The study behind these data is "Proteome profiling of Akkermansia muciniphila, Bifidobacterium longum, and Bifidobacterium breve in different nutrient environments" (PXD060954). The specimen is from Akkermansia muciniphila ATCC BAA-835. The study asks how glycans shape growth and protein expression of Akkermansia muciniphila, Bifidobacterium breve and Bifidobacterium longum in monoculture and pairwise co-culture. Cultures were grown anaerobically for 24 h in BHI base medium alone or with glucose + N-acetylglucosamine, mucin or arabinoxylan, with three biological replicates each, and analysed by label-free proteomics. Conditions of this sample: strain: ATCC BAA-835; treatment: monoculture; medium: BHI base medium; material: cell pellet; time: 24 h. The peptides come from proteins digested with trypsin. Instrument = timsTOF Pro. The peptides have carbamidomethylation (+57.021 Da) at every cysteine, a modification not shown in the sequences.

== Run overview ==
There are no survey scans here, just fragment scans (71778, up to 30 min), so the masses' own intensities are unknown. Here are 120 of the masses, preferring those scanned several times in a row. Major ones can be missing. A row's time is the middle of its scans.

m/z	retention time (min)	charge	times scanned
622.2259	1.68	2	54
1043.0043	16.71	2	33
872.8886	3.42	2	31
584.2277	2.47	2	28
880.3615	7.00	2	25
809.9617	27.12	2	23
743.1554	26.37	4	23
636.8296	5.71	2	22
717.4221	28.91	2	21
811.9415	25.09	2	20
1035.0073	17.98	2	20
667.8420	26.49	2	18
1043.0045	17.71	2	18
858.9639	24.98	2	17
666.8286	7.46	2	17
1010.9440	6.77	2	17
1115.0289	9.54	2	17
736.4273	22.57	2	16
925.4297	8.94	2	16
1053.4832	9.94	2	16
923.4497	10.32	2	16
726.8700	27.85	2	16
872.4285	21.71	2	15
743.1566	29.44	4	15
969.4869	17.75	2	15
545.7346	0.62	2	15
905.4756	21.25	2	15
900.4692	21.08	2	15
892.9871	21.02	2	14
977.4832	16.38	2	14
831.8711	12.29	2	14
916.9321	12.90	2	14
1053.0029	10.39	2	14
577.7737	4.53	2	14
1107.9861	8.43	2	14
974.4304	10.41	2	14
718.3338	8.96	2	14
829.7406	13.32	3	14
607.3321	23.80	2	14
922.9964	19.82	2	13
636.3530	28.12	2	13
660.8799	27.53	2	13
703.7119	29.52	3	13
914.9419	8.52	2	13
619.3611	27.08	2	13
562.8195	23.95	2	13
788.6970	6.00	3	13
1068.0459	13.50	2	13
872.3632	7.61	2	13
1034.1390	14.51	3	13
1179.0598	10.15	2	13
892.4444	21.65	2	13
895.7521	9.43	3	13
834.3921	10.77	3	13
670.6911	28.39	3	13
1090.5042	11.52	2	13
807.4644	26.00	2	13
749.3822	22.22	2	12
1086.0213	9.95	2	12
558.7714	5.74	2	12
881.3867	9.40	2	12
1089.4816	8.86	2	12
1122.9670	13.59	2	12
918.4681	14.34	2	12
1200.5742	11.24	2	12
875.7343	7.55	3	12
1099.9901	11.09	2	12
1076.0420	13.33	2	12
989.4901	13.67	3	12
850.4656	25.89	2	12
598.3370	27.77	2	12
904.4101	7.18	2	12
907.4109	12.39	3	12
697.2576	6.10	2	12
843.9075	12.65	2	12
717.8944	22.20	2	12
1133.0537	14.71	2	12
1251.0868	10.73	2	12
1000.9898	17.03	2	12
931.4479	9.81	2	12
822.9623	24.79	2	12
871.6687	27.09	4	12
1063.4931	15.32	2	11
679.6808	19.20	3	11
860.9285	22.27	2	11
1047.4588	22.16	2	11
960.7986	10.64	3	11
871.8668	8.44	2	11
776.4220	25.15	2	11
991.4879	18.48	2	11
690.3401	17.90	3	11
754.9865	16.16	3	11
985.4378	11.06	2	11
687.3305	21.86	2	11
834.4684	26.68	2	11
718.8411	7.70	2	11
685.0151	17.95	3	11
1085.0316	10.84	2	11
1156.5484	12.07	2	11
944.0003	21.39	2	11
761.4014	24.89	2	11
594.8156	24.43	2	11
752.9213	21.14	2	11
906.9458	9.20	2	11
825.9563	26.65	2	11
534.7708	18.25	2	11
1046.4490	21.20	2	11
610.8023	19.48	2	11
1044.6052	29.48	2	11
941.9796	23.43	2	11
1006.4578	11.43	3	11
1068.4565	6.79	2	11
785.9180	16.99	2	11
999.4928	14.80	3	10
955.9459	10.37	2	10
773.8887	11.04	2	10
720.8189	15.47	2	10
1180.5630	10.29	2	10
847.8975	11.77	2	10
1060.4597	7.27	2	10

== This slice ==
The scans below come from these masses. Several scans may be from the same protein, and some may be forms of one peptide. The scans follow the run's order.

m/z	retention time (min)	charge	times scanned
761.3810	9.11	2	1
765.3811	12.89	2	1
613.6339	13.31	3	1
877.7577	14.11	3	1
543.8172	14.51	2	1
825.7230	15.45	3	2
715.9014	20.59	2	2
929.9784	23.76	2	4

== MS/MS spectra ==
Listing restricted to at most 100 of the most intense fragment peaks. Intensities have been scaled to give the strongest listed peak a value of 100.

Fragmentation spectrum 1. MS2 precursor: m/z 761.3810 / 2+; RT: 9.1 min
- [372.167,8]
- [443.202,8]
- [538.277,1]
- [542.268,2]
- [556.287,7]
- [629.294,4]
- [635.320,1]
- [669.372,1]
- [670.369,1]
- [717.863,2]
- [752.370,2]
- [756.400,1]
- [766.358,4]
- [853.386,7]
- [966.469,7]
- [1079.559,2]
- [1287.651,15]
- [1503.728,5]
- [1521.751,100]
Assignments: b3 at 372.17, b4 at 443.20, b5-H2O at 538.28, y4 at 542.27, b5 at 556.29, y5 at 629.29, y11-H2O(2+) at 635.32, b6 at 669.37, y12(2+) at 717.86, precursor-H2O(2+) at 752.37, b7 at 756.40, y6 at 766.36, y7 at 853.39, y8 at 966.47, y9 at 1079.56, y11 at 1287.65, precursor at 1521.75
Best match: SFHAILSHSTHER 99%

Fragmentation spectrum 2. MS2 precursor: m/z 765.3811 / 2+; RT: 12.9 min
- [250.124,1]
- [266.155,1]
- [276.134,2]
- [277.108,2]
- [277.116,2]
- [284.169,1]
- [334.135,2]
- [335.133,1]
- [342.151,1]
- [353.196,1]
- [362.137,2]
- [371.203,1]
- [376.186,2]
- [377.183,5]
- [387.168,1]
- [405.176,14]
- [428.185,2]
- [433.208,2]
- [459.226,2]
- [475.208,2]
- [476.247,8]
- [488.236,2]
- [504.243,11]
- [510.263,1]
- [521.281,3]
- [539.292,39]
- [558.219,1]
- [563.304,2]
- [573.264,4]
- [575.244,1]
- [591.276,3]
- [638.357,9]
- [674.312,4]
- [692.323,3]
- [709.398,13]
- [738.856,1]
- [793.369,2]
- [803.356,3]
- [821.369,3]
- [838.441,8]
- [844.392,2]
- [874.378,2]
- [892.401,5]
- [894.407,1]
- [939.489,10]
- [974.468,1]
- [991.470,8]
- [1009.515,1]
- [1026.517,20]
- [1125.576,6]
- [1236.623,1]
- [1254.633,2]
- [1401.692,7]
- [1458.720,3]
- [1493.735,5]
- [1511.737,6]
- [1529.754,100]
Assignments: b3 at 276.13, int FE at 277.12, y2 at 284.17, y3-H2O at 353.20, y3 at 371.20, int FEV at 376.19, a4 at 377.18, b4-H2O at 387.17, b4 at 405.18, int GFEV at 433.21, a5 at 476.25, b5 at 504.24, y5-H2O at 521.28, y5 at 539.29, b6-H2O at 573.26, b6 at 591.28, y6 at 638.36, b7-H2O at 674.31, b7 at 692.32, y7 at 709.40, a8 at 793.37, b8-H2O at 803.36, b8 at 821.37, y8 at 838.44, b9 at 892.40, y9 at 939.49, b10 at 991.47, y10 at 1026.52, y11 at 1125.58, y12-H2O at 1236.62, y12 at 1254.63, y13 at 1401.69, y14 at 1458.72, precursor at 1529.75
Best match: AGFEVSTEAVPASHK 99%

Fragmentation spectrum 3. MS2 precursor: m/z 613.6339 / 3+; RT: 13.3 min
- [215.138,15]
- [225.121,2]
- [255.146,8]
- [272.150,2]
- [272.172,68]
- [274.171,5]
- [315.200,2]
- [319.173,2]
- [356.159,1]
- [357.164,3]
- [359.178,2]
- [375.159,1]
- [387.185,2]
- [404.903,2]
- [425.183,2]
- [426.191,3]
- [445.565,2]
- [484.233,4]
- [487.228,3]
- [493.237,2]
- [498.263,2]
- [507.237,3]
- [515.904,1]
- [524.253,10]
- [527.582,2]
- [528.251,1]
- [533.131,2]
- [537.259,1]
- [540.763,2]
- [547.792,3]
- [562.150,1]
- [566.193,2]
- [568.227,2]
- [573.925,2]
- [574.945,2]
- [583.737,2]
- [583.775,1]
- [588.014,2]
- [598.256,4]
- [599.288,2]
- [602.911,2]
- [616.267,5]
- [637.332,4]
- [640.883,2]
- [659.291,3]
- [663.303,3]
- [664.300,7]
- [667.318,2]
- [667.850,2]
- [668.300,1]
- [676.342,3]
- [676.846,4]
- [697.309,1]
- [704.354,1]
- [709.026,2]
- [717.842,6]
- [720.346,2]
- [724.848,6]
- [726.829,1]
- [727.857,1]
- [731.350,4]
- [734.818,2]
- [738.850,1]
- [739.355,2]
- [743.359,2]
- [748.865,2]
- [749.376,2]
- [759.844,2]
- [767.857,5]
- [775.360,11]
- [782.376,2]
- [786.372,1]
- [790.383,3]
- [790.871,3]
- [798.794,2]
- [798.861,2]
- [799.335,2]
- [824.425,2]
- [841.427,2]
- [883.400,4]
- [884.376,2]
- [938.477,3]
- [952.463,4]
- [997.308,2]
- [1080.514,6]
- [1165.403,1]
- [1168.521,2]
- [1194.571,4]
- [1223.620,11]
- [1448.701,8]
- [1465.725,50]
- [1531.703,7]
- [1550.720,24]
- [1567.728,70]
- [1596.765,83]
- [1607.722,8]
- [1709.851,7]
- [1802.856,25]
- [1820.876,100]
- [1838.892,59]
Assignments: a2 at 215.14, b2-H2O at 225.12, y2-NH3 at 255.15, y2 at 272.17, y5(2+) at 319.17, b3-H2O at 356.16, int LMNQ at 487.23, y4 at 524.25, b9(2+) at 528.25, y9(2+) at 547.79, b5-H2O at 598.26, b5 at 616.27, y5 at 637.33, int PGFLHD at 667.32, y11(2+) at 676.34, y11(2+) 13C at 676.85, b12-H2O(2+) at 717.84, y12-NH3(2+) at 724.85, b13-H2O(2+) at 775.36, y13-NH3(2+) at 790.38, y7 at 841.43, b7-H2O at 883.40, b7-NH3 at 884.38, y8 at 938.48, y10 at 1223.62, y12-NH3 at 1448.70, y12 at 1465.73, b13-NH3 at 1550.72, b13 at 1567.73, y13 at 1596.77, y14 at 1709.85, precursor at 1838.89
Best match: ELMNQERPGFLHDPR 99%

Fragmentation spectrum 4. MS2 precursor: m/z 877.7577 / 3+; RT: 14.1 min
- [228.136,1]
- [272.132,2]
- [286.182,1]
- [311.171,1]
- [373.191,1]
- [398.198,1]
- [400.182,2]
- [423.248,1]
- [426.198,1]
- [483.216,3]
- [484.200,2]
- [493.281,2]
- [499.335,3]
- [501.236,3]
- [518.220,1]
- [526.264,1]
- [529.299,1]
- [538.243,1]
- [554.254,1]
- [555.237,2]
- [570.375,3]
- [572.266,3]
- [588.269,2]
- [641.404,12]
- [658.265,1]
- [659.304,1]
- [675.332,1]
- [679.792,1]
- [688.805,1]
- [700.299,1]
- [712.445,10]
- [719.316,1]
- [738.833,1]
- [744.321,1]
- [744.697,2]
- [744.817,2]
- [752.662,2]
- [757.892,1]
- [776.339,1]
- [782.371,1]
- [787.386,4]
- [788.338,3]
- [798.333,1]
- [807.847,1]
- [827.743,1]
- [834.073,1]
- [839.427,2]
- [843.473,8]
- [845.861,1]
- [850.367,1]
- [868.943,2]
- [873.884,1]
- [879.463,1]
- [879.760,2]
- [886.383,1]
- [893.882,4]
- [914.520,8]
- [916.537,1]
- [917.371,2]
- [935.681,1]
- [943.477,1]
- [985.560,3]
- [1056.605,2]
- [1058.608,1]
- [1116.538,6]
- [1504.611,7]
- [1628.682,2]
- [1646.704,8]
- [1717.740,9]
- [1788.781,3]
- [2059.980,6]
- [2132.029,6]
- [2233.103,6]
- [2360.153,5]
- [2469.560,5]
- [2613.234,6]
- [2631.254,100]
Assignments: int VQ at 228.14, y2-NH3 at 286.18, int AAAP at 311.17, b4 at 400.18, b5-H2O at 483.22, b5-NH3 at 484.20, y10(2+) at 493.28, y4 at 499.34, b5 at 501.24, b6-H2O at 554.25, b6-NH3 at 555.24, y5 at 570.38, b6 at 572.27, y6 at 641.40, b7 at 659.30, b14-NH3(2+) at 679.79, y7 at 712.45, y16(2+) at 757.89, y24(3+) at 787.39, b16(2+) at 788.34, y8 at 843.47, b18-H2O(2+) at 850.37, b19-NH3(2+) at 886.38, y9 at 914.52, y19(2+) at 943.48, y10 at 985.56, y11 at 1056.61, y23(2+) at 1116.54, b15 at 1504.61, b17-H2O at 1628.68, b17 at 1646.70, b18 at 1717.74, b19 at 1788.78, y21 at 2059.98, y24 at 2360.15, precursor at 2631.25
Best match: DGVQTASSFSHGSNEAAAAMAAAPVKR 99%

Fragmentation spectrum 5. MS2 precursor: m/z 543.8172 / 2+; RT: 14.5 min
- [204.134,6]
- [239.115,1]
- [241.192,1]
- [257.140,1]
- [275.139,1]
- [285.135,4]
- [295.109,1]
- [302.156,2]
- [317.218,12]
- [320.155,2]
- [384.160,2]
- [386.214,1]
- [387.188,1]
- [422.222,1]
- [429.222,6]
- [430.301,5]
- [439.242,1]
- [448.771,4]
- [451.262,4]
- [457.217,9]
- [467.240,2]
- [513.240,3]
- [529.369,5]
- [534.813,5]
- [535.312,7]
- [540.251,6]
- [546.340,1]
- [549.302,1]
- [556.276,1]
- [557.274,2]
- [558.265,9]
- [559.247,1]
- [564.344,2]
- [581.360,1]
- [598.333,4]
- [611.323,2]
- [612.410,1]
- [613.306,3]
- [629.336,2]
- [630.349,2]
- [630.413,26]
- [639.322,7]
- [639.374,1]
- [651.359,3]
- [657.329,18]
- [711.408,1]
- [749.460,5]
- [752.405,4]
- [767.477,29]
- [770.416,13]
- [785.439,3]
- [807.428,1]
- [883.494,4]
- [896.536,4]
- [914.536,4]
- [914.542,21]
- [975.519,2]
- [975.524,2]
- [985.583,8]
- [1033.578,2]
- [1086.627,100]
Assignments: y2 at 204.13, int HT at 239.12, int FH-CO at 257.14, int FH at 285.14, y3 at 317.22, b3 at 320.16, a4 at 429.22, y4 at 430.30, y8-H2O(2+) at 448.77, int HTVI at 451.26, b4 at 457.22, y5 at 529.37, precursor-H2O(2+) at 534.81, precursor-NH3(2+) at 535.31, b5-H2O at 540.25, b5 at 558.27, y6-H2O at 612.41, a6 at 629.34, y6 at 630.41, b6-H2O at 639.32, b6 at 657.33, y7-H2O at 749.46, b7-H2O at 752.41, y7 at 767.48, b7 at 770.42, b8 at 883.49, y8-H2O at 896.54, y8 at 914.54, y9 at 985.58, precursor at 1086.63
Best match: TAFHTVILGK 99%

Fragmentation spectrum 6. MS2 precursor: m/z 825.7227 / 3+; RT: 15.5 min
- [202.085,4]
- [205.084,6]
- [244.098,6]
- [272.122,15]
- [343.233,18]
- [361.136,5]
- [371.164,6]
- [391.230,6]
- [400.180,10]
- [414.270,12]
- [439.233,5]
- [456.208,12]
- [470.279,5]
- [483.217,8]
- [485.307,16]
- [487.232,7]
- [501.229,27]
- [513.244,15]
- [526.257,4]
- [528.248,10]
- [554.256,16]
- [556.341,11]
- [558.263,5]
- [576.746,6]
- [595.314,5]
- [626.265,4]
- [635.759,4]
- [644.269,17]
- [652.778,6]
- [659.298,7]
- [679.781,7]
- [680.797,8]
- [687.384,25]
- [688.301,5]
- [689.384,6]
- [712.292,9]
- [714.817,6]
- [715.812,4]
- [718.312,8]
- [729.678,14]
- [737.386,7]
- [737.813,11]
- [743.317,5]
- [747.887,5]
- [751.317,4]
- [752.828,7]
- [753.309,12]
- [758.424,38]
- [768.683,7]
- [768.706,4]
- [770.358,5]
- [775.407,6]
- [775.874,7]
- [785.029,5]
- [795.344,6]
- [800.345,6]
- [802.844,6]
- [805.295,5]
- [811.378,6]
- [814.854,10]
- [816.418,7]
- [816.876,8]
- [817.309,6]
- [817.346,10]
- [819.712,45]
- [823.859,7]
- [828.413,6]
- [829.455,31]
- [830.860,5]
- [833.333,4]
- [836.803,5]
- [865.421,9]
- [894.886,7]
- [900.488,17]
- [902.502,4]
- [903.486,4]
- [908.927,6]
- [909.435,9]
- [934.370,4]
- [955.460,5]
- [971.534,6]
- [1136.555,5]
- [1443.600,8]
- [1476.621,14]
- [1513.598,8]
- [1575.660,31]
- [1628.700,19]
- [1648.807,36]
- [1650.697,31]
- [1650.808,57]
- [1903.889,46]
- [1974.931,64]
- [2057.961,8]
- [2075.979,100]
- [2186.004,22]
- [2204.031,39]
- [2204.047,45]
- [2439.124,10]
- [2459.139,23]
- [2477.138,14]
Against scan 4, this peptide measures about 156.11 Da lighter. The peaks in common include that scan's b4, b5 and b7. Shifted by that mass: scan 4's y4 to 343.23 (y3 here), y5 to 414.27 (y4 here), y6 to 485.31 (y5 here), y7 to 556.34 (y6 here), y8 to 687.38 (y7 here).
Assignments: b3 at 272.12, y3 at 343.23, b4 at 400.18, y4 at 414.27, b5-H2O at 483.22, y5 at 485.31, b5 at 501.23, b6-H2O at 554.26, y6 at 556.34, b7 at 659.30, b14-NH3(2+) at 679.78, y7 at 687.38, b14(2+) at 688.30, b15(2+) at 752.83, y8 at 758.42, b17-H2O(2+) at 814.85, precursor-H2O(3+) at 819.71, b17(2+) at 823.86, y9 at 829.46, y18(2+) at 865.42, b19(2+) at 894.89, y10 at 900.49, y19(2+) at 908.93, y19(2+) 13C at 909.44, y11 at 971.53, b16 at 1575.66, b17-H2O at 1628.70, y20 at 1903.89, y21 at 1974.93, y22-H2O at 2057.96, y22 at 2075.98, y23-H2O at 2186.00, y23 at 2204.05
Best match: DGVQTASSFSHGSNEAAAAMAAAPVK 99%

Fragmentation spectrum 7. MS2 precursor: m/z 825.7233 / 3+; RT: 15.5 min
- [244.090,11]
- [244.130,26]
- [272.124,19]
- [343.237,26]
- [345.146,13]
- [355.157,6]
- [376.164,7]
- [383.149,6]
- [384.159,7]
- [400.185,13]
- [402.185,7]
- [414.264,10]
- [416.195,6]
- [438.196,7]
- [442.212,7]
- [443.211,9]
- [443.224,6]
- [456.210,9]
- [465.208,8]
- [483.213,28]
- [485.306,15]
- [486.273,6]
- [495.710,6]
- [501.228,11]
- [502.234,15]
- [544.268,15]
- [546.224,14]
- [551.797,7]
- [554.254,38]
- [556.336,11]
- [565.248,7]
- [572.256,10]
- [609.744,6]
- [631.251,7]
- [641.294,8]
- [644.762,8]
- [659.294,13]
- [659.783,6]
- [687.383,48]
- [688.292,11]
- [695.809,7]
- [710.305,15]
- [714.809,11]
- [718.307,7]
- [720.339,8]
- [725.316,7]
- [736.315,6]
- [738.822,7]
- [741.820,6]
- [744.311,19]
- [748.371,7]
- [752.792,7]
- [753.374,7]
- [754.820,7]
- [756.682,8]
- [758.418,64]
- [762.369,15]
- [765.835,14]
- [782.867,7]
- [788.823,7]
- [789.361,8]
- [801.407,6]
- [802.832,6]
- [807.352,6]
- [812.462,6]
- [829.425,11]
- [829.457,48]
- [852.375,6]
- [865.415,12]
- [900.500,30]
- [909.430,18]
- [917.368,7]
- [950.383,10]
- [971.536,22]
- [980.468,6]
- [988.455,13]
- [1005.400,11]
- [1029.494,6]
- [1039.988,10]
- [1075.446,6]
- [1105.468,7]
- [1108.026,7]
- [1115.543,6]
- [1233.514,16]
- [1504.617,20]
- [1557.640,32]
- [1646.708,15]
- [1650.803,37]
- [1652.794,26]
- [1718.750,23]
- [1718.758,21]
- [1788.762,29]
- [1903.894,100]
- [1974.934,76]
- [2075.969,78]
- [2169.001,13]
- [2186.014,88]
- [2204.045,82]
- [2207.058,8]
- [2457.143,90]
The same precursor as scan 6 and at about the same time. The peaks in common include that scan's y9, y10, y11, y18(2+), y20, y21, y22 and y23.
Assignments: int NE at 244.09, a3 at 244.13, b3 at 272.12, y3 at 343.24, b4-NH3 at 383.15, b4 at 400.19, y4 at 414.26, b5-H2O at 483.21, y5 at 485.31, y11(2+) at 486.27, b5 at 501.23, b6-H2O at 554.25, y6 at 556.34, b7-H2O at 641.29, b7 at 659.29, y7 at 687.38, b14(2+) at 688.29, b15-NH3(2+) at 744.31, y16(2+) at 748.37, y8 at 758.42, y17-H2O(2+) at 782.87, y9 at 829.46, y18(2+) at 865.42, y10 at 900.50, y11 at 971.54, y22-H2O(2+) at 1029.49, b15 at 1504.62, b16-H2O at 1557.64, b17 at 1646.71, b19 at 1788.76, y20 at 1903.89, y21 at 1974.93, y22 at 2075.97, y23-H2O at 2186.01, y23 at 2204.05
Best match: DGVQTASSFSHGSNEAAAAMAAAPVK 99%

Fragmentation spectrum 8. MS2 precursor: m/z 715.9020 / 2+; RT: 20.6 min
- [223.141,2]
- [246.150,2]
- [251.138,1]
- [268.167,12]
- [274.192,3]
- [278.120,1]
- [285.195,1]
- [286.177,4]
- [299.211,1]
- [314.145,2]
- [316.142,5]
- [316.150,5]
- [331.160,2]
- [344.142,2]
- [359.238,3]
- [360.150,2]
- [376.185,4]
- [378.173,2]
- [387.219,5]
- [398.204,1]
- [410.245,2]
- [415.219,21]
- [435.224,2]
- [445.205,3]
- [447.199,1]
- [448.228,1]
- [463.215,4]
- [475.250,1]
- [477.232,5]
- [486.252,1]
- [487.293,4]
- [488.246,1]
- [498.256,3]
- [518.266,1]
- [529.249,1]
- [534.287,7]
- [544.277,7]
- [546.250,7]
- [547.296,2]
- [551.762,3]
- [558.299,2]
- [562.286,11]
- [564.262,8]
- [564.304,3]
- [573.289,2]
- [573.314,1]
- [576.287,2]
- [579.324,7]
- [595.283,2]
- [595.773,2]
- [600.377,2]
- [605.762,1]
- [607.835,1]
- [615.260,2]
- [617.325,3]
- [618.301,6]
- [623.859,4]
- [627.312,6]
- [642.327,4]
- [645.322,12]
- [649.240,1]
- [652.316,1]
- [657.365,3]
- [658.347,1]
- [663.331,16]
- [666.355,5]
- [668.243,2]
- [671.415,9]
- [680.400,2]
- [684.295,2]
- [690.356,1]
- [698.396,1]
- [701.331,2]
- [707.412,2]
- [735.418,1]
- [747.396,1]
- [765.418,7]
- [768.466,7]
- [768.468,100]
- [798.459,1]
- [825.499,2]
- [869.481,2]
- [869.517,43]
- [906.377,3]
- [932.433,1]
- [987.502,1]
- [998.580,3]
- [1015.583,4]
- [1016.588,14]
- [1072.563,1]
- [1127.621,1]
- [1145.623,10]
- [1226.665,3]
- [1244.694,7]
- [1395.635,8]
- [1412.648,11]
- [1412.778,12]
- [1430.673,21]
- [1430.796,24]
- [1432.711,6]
Assignments: b3-H2O at 268.17, b3 at 286.18, int SVE at 316.15, y3 at 359.24, int VEF at 376.19, a4 at 387.22, b4 at 415.22, int SVEF at 463.22, int VEFT at 477.23, y4 at 487.29, a5 at 534.29, b5-H2O at 544.28, b5 at 562.29, y10-H2O(2+) at 564.30, y10(2+) at 573.31, y5 at 600.38, b6-H2O at 645.32, y12-H2O(2+) at 657.37, b6 at 663.33, y6 at 671.42, y7 at 768.47, y8 at 869.52, y9-H2O at 998.58, y9 at 1016.59, b10 at 1072.56, y10-H2O at 1127.62, y10 at 1145.62, y11 at 1244.69, precursor at 1430.80
Best match: VSVEFTPALQIAR 99%

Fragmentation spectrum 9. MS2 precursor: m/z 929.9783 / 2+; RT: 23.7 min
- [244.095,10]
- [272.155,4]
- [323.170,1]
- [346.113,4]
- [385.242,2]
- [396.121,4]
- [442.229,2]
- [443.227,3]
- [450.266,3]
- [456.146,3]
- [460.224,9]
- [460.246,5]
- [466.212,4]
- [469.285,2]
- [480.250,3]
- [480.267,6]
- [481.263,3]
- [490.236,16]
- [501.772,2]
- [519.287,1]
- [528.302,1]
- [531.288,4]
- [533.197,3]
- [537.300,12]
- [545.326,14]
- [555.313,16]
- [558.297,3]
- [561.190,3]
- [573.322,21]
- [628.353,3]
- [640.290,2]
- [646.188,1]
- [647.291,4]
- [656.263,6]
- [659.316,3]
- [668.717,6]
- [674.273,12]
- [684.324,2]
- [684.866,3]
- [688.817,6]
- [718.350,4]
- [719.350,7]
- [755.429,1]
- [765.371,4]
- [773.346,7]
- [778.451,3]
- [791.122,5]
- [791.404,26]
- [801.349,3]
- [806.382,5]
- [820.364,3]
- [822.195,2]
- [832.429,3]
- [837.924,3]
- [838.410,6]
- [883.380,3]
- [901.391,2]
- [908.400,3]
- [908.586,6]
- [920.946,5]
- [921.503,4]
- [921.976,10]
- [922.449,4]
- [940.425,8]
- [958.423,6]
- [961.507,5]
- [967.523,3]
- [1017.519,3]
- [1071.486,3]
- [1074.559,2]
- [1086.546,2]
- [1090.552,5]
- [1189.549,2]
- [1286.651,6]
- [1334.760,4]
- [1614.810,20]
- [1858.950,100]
Assignments: b3 at 272.16, b5-H2O at 442.23, b5 at 460.25, y3 at 490.24, a6 at 545.33, b6-H2O at 555.31, b6 at 573.32, y5 at 718.35, y15(2+) at 837.92, y8 at 1017.52, y9 at 1074.56, y11 at 1286.65, precursor at 1858.95
Best match: LASSTLPDGSVLDLWER 99%

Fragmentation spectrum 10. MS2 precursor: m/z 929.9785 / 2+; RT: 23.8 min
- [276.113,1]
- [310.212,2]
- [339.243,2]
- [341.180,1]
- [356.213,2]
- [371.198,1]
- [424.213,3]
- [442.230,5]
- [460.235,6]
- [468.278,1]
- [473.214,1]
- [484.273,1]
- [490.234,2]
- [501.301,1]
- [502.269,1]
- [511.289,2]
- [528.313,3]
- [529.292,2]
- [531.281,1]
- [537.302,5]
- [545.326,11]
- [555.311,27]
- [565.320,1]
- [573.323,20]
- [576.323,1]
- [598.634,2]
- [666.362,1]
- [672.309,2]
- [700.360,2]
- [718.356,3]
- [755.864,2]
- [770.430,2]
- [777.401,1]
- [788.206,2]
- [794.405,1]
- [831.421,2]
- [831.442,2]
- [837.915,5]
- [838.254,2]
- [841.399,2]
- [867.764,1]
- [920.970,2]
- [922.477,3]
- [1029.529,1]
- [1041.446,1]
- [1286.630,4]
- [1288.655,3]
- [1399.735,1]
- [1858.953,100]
The same precursor as scan 9 and at about the same time. The peaks in common include scan 9's b5, b6, y3, y5, y11 and y15(2+).
Assignments: b4-H2O at 341.18, b5-H2O at 442.23, b5 at 460.24, y3-NH3 at 473.21, y3 at 490.23, a6 at 545.33, b6-H2O at 555.31, b6 at 573.32, y12(2+) at 700.36, y5 at 718.36, y14(2+) at 794.41, y6 at 831.44, y15(2+) at 837.92, precursor-H2O(2+) at 920.97, y11 at 1286.63, y12 at 1399.74, precursor at 1858.95
Best match: LASSTLPDGSVLDLWER 90%

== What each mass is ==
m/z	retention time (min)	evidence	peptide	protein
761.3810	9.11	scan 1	SFHAILSHSTHER	MnmC-like methyltransferase domain-containing protein (B2UPZ5)
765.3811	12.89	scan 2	AGFEVSTEAVPASHK	MnmC-like methyltransferase domain-containing protein (B2UPZ5)
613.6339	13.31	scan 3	ELMNQERPGFLHDPR	MnmC-like methyltransferase domain-containing protein (B2UPZ5)
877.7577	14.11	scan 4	DGVQTASSFSHGSNEAAAAMAAAPVKR	MnmC-like methyltransferase domain-containing protein (B2UPZ5)
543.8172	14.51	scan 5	TAFHTVILGK	MnmC-like methyltransferase domain-containing protein (B2UPZ5)
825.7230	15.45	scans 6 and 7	DGVQTASSFSHGSNEAAAAMAAAPVK	MnmC-like methyltransferase domain-containing protein (B2UPZ5)
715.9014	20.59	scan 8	VSVEFTPALQIAR	MnmC-like methyltransferase domain-containing protein (B2UPZ5)
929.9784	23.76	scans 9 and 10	LASSTLPDGSVLDLWER	MnmC-like methyltransferase domain-containing protein (B2UPZ5)

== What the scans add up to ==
- Scans 1, 2, 3, 4, 5, 6, 7, 8, 9 and 10: 8 peptides of MnmC-like methyltransferase domain-containing protein (Amuc_0693, B2UPZ5). These scans cover residues 7-23, 32-58, 104-131, 136-148, 187-201 and 205-214 of its 226 residues.